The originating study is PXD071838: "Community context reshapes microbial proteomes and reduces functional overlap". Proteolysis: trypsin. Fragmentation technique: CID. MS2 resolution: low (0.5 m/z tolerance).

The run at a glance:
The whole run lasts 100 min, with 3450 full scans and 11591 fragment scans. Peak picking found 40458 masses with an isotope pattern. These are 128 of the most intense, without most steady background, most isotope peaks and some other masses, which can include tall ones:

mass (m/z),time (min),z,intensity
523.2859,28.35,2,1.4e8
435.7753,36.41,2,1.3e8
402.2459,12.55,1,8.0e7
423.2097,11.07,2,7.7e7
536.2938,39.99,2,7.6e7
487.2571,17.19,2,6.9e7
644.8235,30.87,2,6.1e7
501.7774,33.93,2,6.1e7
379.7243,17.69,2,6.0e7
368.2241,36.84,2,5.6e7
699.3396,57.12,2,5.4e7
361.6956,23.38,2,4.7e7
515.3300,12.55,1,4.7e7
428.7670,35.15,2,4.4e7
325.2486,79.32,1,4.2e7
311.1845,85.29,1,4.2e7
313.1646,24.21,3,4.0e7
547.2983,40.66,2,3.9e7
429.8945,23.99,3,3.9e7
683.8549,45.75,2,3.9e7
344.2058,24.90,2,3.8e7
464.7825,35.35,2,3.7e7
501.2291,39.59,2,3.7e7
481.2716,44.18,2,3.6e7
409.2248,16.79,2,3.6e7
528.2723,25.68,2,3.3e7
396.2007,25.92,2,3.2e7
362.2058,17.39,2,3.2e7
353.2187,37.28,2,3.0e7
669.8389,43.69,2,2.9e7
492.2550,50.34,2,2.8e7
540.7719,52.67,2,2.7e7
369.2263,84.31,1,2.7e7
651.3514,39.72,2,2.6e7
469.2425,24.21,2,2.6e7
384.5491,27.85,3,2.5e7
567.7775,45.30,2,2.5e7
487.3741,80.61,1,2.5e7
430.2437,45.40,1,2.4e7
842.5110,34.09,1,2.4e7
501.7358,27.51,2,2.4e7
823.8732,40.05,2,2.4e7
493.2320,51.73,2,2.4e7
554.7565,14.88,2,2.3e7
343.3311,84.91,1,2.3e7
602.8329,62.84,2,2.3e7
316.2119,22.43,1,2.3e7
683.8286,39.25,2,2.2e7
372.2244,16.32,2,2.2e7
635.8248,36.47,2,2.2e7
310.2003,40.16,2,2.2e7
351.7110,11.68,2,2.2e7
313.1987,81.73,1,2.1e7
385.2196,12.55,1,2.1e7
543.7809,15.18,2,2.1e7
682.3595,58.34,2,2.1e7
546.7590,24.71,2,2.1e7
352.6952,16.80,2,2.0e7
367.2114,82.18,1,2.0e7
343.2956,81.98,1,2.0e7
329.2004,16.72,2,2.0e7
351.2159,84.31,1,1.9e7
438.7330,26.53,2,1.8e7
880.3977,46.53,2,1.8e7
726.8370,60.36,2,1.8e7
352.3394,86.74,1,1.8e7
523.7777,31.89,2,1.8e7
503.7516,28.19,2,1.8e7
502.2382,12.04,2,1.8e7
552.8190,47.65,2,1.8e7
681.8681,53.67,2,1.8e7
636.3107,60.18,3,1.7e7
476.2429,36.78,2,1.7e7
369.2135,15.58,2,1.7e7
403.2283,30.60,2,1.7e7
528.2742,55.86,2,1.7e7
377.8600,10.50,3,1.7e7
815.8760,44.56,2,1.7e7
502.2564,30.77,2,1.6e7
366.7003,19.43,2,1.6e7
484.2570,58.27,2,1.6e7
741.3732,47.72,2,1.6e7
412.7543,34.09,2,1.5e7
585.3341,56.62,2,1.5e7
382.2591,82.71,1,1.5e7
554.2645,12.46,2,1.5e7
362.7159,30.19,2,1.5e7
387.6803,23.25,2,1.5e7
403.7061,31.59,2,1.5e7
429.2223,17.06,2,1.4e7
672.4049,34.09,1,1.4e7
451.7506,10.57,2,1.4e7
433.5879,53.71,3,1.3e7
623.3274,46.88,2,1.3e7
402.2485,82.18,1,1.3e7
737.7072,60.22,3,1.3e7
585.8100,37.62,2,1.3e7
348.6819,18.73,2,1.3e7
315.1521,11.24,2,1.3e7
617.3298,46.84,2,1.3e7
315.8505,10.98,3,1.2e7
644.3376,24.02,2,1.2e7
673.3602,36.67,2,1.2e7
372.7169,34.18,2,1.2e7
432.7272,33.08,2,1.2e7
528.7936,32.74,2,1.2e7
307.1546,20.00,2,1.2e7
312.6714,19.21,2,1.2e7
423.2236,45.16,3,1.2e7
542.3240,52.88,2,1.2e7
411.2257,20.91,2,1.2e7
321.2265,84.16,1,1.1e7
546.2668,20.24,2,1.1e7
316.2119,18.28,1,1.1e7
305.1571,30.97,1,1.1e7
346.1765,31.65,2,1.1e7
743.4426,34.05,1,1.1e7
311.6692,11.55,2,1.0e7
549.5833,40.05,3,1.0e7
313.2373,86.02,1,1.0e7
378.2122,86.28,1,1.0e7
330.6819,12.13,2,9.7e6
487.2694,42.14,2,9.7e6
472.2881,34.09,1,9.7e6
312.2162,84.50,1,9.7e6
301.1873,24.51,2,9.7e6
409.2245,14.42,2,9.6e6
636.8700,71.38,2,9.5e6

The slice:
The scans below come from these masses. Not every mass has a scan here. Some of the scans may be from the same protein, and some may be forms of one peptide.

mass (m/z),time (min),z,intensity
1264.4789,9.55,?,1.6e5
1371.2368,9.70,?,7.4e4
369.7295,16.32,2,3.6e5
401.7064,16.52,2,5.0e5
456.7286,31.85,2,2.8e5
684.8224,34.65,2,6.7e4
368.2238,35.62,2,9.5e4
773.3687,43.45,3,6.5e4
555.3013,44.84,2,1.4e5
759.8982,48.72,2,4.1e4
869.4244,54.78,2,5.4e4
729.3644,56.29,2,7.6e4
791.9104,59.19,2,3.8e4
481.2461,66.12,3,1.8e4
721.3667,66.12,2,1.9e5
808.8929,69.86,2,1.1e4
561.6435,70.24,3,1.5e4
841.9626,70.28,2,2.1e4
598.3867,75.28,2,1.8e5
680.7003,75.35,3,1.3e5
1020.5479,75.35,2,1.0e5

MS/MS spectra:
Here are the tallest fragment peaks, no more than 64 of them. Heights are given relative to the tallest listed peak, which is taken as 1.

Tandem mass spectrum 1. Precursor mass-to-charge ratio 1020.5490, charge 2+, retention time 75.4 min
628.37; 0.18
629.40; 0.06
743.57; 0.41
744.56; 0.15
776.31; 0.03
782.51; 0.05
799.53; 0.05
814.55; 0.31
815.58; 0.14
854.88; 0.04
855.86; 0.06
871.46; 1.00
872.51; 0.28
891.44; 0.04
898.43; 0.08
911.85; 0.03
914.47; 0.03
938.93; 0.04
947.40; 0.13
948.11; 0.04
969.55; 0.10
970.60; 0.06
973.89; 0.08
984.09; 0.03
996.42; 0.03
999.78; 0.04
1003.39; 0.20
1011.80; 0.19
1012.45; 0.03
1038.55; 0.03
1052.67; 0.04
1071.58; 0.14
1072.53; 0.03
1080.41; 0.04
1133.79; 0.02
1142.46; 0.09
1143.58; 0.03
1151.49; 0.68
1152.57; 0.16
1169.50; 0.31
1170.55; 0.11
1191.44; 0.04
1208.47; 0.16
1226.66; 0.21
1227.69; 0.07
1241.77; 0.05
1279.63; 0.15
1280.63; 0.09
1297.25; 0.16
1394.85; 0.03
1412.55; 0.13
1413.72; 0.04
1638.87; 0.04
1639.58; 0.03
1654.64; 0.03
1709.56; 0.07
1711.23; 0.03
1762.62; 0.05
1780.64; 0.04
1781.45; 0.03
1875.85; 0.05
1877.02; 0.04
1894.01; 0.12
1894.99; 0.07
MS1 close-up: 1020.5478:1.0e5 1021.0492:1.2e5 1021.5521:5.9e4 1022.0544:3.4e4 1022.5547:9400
Hits:
1) SDIVVDGLVATVGADPEAAIK	0.99
Ion assignments: 628.37 -> y6 | 743.57 -> y7 | 814.55 -> y8 | 871.46 -> y9 | 1071.58 -> y11 | 1142.46 -> y12 | 1241.77 -> y13 | 799.53 -> b8 | 898.43 -> b9 | 969.55 -> b10 | 1169.50 -> b12 | 1226.66 -> b13 | 1412.55 -> b15 | 1638.87 -> b17 | 1894.01 -> b20 | 1052.67 -> b11-H2O | 1151.49 -> b12-H2O | 1208.47 -> b13-H2O | 1279.63 -> b14-H2O | 1875.85 -> b20-H2O | 1011.80 -> parent-H2O^2 | 744.56 -> y7+i | 815.58 -> y8+i | 872.51 -> y9+i | 1072.53 -> y11+i | 1143.58 -> y12+i | 1152.57 -> b12-H2O+i | 1170.55 -> b12+i | 1227.69 -> b13+i | 1280.63 -> b14-H2O+i | 1413.72 -> b15+i | 1877.02 -> b20-H2O+i | 1894.99 -> b20+i

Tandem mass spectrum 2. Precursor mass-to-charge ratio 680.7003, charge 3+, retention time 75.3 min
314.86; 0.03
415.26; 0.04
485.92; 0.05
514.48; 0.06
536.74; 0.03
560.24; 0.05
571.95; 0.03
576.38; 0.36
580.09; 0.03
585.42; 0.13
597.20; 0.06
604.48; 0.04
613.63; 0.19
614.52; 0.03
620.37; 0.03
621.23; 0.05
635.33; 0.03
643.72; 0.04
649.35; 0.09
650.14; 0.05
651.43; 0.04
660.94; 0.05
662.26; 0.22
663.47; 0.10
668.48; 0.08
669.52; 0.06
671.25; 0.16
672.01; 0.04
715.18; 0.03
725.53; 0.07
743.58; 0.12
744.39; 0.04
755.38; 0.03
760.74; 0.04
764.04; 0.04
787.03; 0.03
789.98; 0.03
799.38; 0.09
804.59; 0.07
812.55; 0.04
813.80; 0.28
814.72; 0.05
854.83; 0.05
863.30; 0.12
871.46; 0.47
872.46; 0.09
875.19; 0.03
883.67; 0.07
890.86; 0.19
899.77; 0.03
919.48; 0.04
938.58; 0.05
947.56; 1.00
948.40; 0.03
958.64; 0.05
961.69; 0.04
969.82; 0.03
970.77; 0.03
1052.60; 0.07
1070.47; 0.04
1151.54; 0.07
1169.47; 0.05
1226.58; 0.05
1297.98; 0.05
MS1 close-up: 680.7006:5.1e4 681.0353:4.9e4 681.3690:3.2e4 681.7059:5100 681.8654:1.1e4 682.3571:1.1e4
The same neutral mass as scan 1, in a different charge state and at about the same time. Recurring here: scan 1's b8, y7 and y9.
Hits:
1) SDIVVDGLVATVGADPEAAIK	0.99
Ion assignments: 743.58 -> y7 | 871.46 -> y9 | 970.77 -> y10 | 571.95 -> y12^2 | 764.04 -> y16^2 | 813.80 -> y17^2 | 863.30 -> y18^2 | 415.26 -> b4 | 799.38 -> b8 | 585.42 -> b12^2 | 649.35 -> b14^2 | 890.86 -> b19^2 | 947.56 -> b20^2 | 725.53 -> y7-H2O | 668.48 -> b7-H2O | 576.38 -> b12-H2O^2 | 744.39 -> y7+i | 872.46 -> y9+i

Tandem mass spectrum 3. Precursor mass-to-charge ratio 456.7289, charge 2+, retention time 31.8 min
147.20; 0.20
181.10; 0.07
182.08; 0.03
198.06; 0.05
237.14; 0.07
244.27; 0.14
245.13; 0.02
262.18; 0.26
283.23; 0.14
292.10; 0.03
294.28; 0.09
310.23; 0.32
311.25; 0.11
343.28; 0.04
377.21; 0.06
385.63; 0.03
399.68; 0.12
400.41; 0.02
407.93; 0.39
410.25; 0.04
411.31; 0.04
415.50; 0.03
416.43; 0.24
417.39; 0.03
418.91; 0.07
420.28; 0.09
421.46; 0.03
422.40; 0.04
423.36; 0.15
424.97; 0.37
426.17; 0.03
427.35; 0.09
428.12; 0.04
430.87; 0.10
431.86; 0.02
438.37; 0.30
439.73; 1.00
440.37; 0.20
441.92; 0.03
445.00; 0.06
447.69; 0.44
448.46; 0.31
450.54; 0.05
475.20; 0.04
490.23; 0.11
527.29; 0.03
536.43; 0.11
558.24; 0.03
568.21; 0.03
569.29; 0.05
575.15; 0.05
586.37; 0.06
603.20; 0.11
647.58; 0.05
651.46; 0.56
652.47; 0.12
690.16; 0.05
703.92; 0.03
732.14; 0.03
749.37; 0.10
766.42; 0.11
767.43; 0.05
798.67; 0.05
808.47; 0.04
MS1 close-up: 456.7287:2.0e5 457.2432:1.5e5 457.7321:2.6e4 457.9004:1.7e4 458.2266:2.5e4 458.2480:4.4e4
Hits:
1) NM(ox)DILYK	0.99
Ion assignments: 147.20 -> y1 | 310.23 -> y2 | 423.36 -> y3 | 536.43 -> y4 | 651.46 -> y5 | 399.68 -> y6^2 | 262.18 -> b2 | 377.21 -> b3 | 490.23 -> b4 | 766.42 -> b6 | 244.27 -> b2-H2O | 586.37 -> b5-NH3 | 749.37 -> b6-NH3 | 447.69 -> parent-H2O^2 | 652.47 -> y5+i | 767.43 -> b6+i

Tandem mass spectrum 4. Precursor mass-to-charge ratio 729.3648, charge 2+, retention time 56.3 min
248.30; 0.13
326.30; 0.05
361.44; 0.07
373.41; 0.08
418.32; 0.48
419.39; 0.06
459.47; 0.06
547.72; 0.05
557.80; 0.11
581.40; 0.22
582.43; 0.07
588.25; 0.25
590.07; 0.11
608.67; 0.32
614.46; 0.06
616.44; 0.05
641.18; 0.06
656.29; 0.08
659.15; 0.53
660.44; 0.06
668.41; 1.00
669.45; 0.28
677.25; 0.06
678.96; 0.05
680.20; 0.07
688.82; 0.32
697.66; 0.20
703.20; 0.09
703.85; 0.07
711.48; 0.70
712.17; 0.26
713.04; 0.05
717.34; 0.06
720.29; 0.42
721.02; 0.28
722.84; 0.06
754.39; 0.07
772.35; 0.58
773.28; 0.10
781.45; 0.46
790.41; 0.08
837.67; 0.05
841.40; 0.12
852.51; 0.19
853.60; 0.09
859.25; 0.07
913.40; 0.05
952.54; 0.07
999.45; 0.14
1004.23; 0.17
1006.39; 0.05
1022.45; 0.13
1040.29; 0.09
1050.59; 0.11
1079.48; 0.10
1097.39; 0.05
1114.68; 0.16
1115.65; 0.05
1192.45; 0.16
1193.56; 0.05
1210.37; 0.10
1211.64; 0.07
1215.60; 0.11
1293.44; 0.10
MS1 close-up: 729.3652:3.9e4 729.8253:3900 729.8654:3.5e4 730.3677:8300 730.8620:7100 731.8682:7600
Hits:
1) ELTDM(ox)ALSYGLTK	0.99
Ion assignments: 248.30 -> y2 | 361.44 -> y3 | 418.32 -> y4 | 581.40 -> y5 | 668.41 -> y6 | 781.45 -> y7 | 852.51 -> y8 | 999.45 -> y9 | 1114.68 -> y10 | 557.80 -> y10^2 | 1215.60 -> y11 | 608.67 -> y11^2 | 677.25 -> b6 | 790.41 -> b7 | 1097.39 -> b10 | 326.30 -> b3-H2O | 588.25 -> b5-H2O | 772.35 -> b7-H2O | 1022.45 -> b9-H2O | 1079.48 -> b10-H2O | 720.29 -> parent-H2O^2 | 419.39 -> y4+i | 582.43 -> y5+i | 669.45 -> y6+i | 773.28 -> b7-H2O+i | 853.60 -> y8+i | 1115.65 -> y10+i

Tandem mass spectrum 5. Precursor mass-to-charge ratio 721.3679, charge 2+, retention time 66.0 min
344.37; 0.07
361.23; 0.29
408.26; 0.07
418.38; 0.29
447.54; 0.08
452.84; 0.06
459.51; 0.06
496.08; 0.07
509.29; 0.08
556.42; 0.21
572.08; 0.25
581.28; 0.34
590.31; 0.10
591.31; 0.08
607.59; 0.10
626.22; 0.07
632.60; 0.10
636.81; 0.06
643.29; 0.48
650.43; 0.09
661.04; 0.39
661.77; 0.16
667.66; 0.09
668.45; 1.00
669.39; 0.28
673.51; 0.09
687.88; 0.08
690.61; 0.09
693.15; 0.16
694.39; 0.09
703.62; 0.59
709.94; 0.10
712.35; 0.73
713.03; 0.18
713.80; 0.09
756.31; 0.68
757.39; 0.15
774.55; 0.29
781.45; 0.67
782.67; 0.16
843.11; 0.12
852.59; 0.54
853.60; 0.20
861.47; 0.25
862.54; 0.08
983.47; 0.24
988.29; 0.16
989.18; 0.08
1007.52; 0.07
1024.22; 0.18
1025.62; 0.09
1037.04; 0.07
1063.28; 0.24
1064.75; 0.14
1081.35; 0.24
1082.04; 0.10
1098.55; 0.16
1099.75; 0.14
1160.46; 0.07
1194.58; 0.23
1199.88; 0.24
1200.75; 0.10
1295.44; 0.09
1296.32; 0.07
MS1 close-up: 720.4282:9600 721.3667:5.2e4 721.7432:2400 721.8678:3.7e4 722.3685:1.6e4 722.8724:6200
Against scan 4, the neutral mass is about 15.99 Da lighter. Recurring here: that scan's y3, y4, y5, y6, y7 and y8. Moved by the same mass: scan 4's b6 to 661.04, b7 to 774.55, b10 to 1081.35, y9 to 983.47, y10 to 1098.55.
Hits:
1) ELTDMALSYGLTK	0.99
Ion assignments: 361.23 -> y3 | 418.38 -> y4 | 581.28 -> y5 | 668.45 -> y6 | 781.45 -> y7 | 852.59 -> y8 | 983.47 -> y9 | 1098.55 -> y10 | 590.31 -> b5 | 661.04 -> b6 | 774.55 -> b7 | 861.47 -> b8 | 1081.35 -> b10 | 1194.58 -> b11 | 1295.44 -> b12 | 650.43 -> y6-H2O | 643.29 -> b6-H2O | 756.31 -> b7-H2O | 1007.52 -> b9-NH3 | 712.35 -> parent-H2O^2 | 669.39 -> y6+i | 757.39 -> b7-H2O+i | 853.60 -> y8+i | 862.54 -> b8+i | 1296.32 -> b12+i

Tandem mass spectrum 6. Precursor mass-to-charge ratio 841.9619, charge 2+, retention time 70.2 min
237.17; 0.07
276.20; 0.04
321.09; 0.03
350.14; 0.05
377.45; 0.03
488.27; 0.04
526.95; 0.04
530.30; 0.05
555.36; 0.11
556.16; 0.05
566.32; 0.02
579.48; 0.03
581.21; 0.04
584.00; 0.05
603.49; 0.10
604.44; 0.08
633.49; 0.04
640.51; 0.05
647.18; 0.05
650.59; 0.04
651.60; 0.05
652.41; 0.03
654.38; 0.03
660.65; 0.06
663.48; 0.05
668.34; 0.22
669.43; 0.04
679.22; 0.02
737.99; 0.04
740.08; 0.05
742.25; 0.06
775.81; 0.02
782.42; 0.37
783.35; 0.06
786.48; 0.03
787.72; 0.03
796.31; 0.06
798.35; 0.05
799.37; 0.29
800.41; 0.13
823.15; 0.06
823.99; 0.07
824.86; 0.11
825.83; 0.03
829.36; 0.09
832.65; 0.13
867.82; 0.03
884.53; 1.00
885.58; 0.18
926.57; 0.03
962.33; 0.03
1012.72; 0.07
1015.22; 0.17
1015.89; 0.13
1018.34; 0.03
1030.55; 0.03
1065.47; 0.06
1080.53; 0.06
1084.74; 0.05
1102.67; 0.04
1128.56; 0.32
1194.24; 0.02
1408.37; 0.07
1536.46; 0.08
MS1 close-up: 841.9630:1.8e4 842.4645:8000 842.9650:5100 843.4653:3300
Hits:
1) ILNDVLMPAINDVGAK	0.99
Ion assignments: 603.49 -> y6 | 884.53 -> y9 | 1015.22 -> y10 | 1128.56 -> y11 | 555.36 -> b5 | 668.34 -> b6 | 799.37 -> b7 | 1080.53 -> b10 | 1536.46 -> b15 | 782.42 -> b7-NH3 | 832.65 -> parent-H2O^2 | 669.43 -> b6+i | 783.35 -> b7-NH3+i | 800.41 -> b7+i | 885.58 -> y9+i

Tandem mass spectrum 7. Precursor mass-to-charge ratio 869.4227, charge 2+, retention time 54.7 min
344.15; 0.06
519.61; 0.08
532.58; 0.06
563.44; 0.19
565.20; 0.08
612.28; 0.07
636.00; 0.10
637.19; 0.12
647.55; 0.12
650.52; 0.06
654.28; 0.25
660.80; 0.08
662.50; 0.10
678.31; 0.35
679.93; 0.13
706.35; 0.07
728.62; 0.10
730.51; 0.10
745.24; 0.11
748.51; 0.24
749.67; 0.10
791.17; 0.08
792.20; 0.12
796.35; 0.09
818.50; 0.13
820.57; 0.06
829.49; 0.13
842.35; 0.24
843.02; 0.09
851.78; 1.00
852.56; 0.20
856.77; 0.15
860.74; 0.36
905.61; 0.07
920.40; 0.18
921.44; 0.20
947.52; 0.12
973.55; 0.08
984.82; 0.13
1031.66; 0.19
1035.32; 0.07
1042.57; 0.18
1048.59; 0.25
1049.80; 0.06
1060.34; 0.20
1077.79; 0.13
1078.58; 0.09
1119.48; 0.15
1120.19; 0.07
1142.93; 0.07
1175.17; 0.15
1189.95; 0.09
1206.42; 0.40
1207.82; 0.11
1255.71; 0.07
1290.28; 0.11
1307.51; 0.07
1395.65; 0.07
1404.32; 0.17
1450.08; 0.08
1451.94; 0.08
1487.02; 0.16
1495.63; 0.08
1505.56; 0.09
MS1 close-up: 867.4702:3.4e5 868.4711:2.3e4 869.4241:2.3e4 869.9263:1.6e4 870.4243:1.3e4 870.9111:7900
Hits:
1) ELTSTSAQELDDLTSK	0.99
Ion assignments: 563.44 -> y5 | 678.31 -> y6 | 791.17 -> y7 | 920.40 -> y8 | 1048.59 -> y9 | 1119.48 -> y10 | 1206.42 -> y11 | 1307.51 -> y12 | 654.28 -> y12^2 | 1495.63 -> y14 | 748.51 -> y14^2 | 344.15 -> b3 | 818.50 -> b8 | 947.52 -> b9 | 1060.34 -> b10 | 1042.57 -> b10-H2O | 860.74 -> parent-H2O^2

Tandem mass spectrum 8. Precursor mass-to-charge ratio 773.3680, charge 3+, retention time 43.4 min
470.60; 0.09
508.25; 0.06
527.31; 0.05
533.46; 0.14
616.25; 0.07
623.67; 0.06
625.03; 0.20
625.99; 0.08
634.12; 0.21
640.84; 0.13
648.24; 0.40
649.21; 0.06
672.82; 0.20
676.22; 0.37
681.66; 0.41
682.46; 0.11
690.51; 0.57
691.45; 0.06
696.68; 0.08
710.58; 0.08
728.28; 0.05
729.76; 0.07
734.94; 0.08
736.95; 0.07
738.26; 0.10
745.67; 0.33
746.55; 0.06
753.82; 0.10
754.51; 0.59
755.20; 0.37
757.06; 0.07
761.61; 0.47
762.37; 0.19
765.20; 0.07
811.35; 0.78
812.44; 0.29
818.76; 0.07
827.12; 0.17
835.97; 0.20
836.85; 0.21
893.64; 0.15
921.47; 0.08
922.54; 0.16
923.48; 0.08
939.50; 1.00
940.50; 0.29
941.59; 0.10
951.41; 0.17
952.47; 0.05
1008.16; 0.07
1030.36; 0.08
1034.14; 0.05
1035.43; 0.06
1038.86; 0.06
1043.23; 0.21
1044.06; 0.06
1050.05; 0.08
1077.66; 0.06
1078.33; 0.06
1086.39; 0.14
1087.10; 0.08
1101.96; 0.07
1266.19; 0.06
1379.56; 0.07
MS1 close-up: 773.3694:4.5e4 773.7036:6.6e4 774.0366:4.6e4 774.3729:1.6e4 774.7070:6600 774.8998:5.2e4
Hits: no reliable match

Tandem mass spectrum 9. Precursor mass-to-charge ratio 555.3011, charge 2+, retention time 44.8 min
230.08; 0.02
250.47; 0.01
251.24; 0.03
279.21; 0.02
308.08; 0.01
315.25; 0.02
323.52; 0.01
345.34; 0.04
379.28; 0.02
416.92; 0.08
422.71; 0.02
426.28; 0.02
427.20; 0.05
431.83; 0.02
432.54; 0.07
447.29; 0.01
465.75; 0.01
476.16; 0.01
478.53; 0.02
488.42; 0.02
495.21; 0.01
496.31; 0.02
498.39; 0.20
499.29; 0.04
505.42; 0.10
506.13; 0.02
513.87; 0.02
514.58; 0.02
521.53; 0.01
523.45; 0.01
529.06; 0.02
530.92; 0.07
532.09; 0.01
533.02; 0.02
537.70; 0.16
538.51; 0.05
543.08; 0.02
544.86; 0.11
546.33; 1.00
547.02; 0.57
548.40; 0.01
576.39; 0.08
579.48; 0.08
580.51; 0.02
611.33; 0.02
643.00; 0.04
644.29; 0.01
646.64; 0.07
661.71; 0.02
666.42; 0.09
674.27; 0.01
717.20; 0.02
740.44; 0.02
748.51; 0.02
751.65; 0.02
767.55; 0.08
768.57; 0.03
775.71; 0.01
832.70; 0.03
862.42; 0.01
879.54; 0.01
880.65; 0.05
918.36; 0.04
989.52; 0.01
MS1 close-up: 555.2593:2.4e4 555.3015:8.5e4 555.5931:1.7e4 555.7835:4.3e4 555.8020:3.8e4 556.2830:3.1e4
Hits:
1) QTITSFSGLR	0.99
Ion assignments: 345.34 -> y3 | 579.48 -> y5 | 666.42 -> y6 | 767.55 -> y7 | 880.65 -> y8 | 427.20 -> b4-NH3 | 546.33 -> parent-H2O^2 | 580.51 -> y5+i | 768.57 -> y7+i

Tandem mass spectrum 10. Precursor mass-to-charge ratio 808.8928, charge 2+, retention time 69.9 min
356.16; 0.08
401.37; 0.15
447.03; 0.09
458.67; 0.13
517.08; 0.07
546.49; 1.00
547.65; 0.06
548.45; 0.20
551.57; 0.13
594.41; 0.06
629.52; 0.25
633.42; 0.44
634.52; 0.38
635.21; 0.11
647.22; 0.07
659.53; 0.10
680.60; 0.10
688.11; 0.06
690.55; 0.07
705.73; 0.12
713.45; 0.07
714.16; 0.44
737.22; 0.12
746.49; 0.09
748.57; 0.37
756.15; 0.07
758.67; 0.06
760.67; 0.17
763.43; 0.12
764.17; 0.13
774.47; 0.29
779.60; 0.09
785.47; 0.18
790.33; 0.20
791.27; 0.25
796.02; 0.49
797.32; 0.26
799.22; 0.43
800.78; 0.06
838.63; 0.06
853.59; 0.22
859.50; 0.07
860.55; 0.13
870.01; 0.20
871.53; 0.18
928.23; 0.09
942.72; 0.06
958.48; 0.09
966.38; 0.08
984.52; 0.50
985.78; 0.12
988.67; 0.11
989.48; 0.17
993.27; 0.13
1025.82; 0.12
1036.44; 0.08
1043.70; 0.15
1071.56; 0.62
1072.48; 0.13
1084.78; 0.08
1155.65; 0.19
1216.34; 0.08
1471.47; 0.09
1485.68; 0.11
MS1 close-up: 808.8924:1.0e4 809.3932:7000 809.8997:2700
Hits:
1) N(deam)GVEDLEIISGDQAR	0.95
Ion assignments: 546.49 -> y5 | 633.42 -> y6 | 746.49 -> y7 | 859.50 -> y8 | 988.67 -> y9 | 551.57 -> y10^2 | 401.37 -> b4 | 629.52 -> b6 | 758.67 -> b7 | 871.53 -> b8 | 984.52 -> b9 | 1071.56 -> b10 | 356.16 -> y3-H2O | 1084.78 -> y10-NH3 | 714.16 -> y13-H2O^2 | 853.59 -> b8-H2O | 547.65 -> y5+i | 1072.48 -> b10+i

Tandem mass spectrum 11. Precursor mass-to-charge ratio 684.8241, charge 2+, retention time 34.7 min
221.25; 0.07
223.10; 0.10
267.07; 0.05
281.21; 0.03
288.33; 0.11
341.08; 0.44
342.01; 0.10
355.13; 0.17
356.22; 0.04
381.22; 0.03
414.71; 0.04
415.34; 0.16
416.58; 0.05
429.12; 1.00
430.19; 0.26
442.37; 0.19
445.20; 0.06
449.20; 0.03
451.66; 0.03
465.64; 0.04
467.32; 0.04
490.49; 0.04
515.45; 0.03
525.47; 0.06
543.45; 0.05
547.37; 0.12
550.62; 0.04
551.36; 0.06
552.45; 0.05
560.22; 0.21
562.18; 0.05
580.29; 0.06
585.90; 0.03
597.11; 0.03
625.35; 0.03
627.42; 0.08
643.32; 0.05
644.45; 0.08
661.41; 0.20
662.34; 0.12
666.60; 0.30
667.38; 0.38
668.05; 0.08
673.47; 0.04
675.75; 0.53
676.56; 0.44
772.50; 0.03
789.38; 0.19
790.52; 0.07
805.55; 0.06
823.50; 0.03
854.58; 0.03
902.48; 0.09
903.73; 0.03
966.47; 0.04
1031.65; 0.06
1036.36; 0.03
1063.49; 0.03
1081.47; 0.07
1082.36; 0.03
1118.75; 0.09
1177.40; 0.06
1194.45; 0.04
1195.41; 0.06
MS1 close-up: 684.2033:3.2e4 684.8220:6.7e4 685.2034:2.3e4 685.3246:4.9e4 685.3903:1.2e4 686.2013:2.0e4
Hits:
1) SYSELQNGSDIR	0.99
Ion assignments: 288.33 -> y2 | 490.49 -> y4 | 547.37 -> y5 | 661.41 -> y6 | 789.38 -> y7 | 902.48 -> y8 | 1031.65 -> y9 | 1118.75 -> y10 | 560.22 -> y10^2 | 467.32 -> b4 | 580.29 -> b5 | 966.47 -> b9 | 1081.47 -> b10 | 1194.45 -> b11 | 643.32 -> y6-H2O | 644.45 -> y6-NH3 | 772.50 -> y7-NH3 | 449.20 -> b4-H2O | 562.18 -> b5-H2O | 805.55 -> b7-NH3 | 1063.49 -> b10-H2O | 223.10 -> a2 | 675.75 -> parent-H2O^2 | 790.52 -> y7+i | 1082.36 -> b10+i

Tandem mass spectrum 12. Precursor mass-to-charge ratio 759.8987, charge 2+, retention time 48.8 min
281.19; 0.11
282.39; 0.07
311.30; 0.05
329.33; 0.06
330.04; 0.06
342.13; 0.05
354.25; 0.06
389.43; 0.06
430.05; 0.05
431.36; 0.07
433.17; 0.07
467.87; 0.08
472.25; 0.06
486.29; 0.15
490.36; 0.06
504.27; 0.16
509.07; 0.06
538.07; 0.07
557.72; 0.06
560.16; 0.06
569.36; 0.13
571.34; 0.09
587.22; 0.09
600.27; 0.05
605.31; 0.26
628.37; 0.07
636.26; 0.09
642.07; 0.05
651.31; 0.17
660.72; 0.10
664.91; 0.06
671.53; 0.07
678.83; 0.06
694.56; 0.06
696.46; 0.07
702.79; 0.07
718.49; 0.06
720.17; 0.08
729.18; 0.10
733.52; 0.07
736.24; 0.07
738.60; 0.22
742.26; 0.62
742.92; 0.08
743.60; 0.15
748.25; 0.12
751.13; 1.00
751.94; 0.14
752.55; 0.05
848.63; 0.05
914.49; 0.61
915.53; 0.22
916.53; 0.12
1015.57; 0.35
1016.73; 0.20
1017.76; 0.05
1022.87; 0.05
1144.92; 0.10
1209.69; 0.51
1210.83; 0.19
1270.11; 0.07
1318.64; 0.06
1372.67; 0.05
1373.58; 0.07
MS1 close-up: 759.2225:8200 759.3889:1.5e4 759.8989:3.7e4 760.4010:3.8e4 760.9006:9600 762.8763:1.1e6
Hits:
1) LSSSETPVLDTEIK	0.99
Ion assignments: 490.36 -> y4 | 718.49 -> y6 | 914.49 -> y8 | 1015.57 -> y9 | 1318.64 -> y12 | 504.27 -> b5 | 1372.67 -> b13 | 472.25 -> y4-H2O | 486.29 -> b5-H2O | 587.22 -> b6-H2O | 605.31 -> b6 or y5 | 751.13 -> parent-H2O^2 | 915.53 -> y8+i | 1016.73 -> y9+i

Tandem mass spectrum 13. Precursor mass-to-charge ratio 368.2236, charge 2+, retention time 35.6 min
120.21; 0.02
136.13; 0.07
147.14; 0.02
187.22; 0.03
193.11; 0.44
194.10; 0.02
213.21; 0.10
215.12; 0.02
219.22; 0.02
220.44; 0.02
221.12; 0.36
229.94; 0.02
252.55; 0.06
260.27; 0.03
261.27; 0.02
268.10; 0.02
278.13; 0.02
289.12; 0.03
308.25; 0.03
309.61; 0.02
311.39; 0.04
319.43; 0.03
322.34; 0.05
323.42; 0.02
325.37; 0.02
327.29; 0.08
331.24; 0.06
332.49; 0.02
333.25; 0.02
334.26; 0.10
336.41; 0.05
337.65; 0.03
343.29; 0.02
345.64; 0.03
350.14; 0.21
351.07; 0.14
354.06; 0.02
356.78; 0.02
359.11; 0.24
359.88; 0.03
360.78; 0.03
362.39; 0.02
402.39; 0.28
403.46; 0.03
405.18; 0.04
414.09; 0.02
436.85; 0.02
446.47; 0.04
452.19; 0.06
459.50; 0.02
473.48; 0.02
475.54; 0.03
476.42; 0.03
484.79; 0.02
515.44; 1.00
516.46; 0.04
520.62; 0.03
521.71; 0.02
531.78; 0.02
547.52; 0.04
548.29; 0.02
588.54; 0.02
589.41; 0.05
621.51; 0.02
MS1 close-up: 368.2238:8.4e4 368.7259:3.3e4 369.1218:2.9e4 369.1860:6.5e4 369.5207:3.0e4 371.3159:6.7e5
Hits:
1) YGLAAIK	0.20
2) YGIAALK	0.20
3) YGLAALK	0.20
4) none of these	0.40
These differ only by I and L, which have the same mass.
Ion assignments, taking the likeliest candidate: 147.14 -> y1 | 260.27 -> y2 | 331.24 -> y3 | 402.39 -> y4 | 515.44 -> y5 | 221.12 -> b2 | 334.26 -> b3 | 476.42 -> b5 | 589.41 -> b6 | 193.11 -> a2 | 359.11 -> parent-H2O^2 | 403.46 -> y4+i | 516.46 -> y5+i

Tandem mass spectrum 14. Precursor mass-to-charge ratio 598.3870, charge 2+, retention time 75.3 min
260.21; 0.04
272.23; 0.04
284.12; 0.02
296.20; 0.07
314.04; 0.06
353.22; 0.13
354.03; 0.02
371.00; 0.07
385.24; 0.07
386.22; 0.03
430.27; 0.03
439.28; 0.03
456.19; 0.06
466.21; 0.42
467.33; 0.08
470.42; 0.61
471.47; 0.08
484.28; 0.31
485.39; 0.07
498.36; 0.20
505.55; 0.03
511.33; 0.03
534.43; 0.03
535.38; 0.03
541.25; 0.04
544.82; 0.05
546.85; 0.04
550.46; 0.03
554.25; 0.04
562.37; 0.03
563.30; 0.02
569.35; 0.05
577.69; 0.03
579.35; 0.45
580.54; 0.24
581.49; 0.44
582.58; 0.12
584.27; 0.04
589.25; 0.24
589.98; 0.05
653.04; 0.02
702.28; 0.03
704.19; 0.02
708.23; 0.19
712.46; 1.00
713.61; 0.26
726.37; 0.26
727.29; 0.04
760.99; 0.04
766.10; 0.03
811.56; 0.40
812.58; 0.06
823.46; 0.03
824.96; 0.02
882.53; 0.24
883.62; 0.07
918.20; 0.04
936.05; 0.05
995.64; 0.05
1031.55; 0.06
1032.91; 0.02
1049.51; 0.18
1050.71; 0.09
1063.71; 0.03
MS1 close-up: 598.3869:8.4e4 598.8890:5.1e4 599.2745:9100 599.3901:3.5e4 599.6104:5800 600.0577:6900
Hits:
1) LSIAVLEPLLK	0.99
Ion assignments: 260.21 -> y2 | 470.42 -> y4 | 712.46 -> y6 | 811.56 -> y7 | 882.53 -> y8 | 995.64 -> y9 | 498.36 -> y9^2 | 385.24 -> b4 | 484.28 -> b5 | 726.37 -> b7 | 823.46 -> b8 | 1049.51 -> b10 | 296.20 -> b3-H2O | 466.21 -> b5-H2O | 579.35 -> b6-H2O | 1031.55 -> b10-H2O | 569.35 -> a6 | 589.25 -> parent-H2O^2 | 467.33 -> b5-H2O+i | 471.47 -> y4+i | 485.39 -> b5+i | 713.61 -> y6+i | 727.29 -> b7+i | 812.58 -> y7+i | 883.62 -> y8+i

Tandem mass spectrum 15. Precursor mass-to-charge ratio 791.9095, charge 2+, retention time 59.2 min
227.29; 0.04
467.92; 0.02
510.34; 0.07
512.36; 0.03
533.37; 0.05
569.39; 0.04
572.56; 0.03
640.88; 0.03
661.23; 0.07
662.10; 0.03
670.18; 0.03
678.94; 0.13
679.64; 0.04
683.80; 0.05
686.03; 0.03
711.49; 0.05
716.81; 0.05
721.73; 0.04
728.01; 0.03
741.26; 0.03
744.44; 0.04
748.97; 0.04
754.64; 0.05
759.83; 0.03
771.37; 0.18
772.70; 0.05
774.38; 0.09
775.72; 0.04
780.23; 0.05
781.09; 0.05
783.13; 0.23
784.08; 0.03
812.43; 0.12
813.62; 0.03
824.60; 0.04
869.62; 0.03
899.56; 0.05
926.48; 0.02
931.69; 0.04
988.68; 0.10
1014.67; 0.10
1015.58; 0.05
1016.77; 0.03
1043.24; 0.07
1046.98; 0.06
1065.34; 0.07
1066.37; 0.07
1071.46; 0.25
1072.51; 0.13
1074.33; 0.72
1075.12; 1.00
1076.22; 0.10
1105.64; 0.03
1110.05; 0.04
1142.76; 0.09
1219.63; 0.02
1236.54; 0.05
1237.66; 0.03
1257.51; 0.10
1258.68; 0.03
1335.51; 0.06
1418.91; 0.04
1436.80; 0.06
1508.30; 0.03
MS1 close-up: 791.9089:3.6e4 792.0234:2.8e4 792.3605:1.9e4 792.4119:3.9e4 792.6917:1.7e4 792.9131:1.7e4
Hits:
1) IIVDAGN(deam)GAGGFYVTK	0.99
Ion assignments: 510.34 -> y4 | 771.37 -> y7 | 899.56 -> y9 | 1014.67 -> y10 | 1071.46 -> y11 | 1142.76 -> y12 | 1257.51 -> y13 | 678.94 -> y14^2 | 227.29 -> b2 | 512.36 -> b5 | 569.39 -> b6 | 741.26 -> b8 | 812.43 -> b9 | 869.62 -> b10 | 926.48 -> b11 | 1236.54 -> b13 | 1335.51 -> b14 | 1436.80 -> b15 | 1219.63 -> b13-NH3 | 783.13 -> parent-H2O^2 | 813.62 -> b9+i | 1015.58 -> y10+i | 1072.51 -> y11+i | 1237.66 -> b13+i | 1258.68 -> y13+i

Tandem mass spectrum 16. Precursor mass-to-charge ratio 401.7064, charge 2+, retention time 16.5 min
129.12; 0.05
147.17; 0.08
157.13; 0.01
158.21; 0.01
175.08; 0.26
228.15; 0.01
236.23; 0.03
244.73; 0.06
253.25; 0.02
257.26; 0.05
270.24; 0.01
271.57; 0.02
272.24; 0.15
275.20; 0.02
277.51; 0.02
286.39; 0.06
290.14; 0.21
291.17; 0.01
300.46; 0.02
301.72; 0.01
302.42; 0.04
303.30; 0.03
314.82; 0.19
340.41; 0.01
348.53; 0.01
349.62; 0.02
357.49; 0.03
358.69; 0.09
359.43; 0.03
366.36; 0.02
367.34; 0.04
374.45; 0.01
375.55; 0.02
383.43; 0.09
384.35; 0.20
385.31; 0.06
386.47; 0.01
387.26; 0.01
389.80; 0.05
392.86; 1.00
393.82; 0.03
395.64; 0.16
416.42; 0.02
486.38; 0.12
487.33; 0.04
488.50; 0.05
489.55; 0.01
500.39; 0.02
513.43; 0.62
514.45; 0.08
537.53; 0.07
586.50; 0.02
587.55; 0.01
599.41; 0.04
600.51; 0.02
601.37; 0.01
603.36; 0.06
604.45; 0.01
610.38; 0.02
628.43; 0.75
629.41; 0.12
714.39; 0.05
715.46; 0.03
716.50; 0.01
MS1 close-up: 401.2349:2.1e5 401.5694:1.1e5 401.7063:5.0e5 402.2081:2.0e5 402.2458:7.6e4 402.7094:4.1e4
Hits:
1) SSDPIQR	0.90
Ion assignments: 513.43 -> y4 | 257.26 -> y4^2 | 628.43 -> y5 | 314.82 -> y5^2 | 358.69 -> y6^2 | 290.14 -> b3 | 500.39 -> b5 | 272.24 -> b3-H2O | 147.17 -> a2 | 175.08 -> b2 or y1 | 392.86 -> parent-H2O^2 | 514.45 -> y4+i | 629.41 -> y5+i

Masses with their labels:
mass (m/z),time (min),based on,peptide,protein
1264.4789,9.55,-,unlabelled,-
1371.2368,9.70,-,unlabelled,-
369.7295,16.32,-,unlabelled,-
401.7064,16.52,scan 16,SSDPIQR,Methionine synthase (A0A1M6DX32)
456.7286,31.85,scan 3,NM(ox)DILYK,Methionine synthase (A0A1M6DX32)
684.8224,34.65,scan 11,SYSELQNGSDIR,Phosphomannomutase (A0A1M5ZWF3)
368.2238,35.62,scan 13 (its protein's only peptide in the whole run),YGLAAIK (only a guess),"DNA polymerase III subunit alpha (C0EXZ0), if the peptide is right (rests on one peptide)"
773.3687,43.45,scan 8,unlabelled,-
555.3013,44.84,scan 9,QTITSFSGLR,Glycerol-3-phosphate dehydrogenase (A0A1M5QI89)
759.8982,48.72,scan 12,LSSSETPVLDTEIK,Phosphomannomutase (A0A1M5ZWF3)
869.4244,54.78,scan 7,ELTSTSAQELDDLTSK,Glycerol-3-phosphate dehydrogenase (A0A1M5QI89)
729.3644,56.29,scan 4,ELTDM(ox)ALSYGLTK,Methionine synthase (A0A1M6DX32)
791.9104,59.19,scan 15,IIVDAGN(deam)GAGGFYVTK,Phosphomannomutase (A0A1M5ZWF3)
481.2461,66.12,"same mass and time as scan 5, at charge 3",ELTDMALSYGLTK,Methionine synthase (A0A1M6DX32)
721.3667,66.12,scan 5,ELTDMALSYGLTK,Methionine synthase (A0A1M6DX32)
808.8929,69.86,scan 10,N(deam)GVEDLEIISGDQAR,Glycerol-3-phosphate dehydrogenase (A0A1M5QI89)
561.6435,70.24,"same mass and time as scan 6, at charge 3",ILNDVLMPAINDVGAK,Methionine synthase (A0A1M6DX32)
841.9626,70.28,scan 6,ILNDVLMPAINDVGAK,Methionine synthase (A0A1M6DX32)
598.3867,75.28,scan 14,LSIAVLEPLLK,Methionine synthase (A0A1M6DX32)
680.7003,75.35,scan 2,SDIVVDGLVATVGADPEAAIK,Methionine synthase (A0A1M6DX32)
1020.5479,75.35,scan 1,SDIVVDGLVATVGADPEAAIK,Methionine synthase (A0A1M6DX32)

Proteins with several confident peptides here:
- Scans 1, 2, 3, 4, 5, 6, 14 and 16: 6 peptides of Methionine synthase (SAMN02745229_03604, A0A1M6DX32, Butyrivibrio fibrisolvens). These scans cover residues 472-505, 620-633, 660-675 and 695-705 of its 837 residues.
- Scans 7, 9 and 10: 3 peptides of Glycerol-3-phosphate dehydrogenase (SAMN02745229_00329, A0A1M5QI89, Butyrivibrio fibrisolvens). These scans cover residues 111-125, 275-290 and 302-311 of its 482 residues.
- Scans 11, 12 and 15: 3 peptides of Phosphomannomutase (SAMN02745229_02790, A0A1M5ZWF3, Butyrivibrio fibrisolvens). These scans cover residues 2-13, 150-163 and 195-210 of its 509 residues.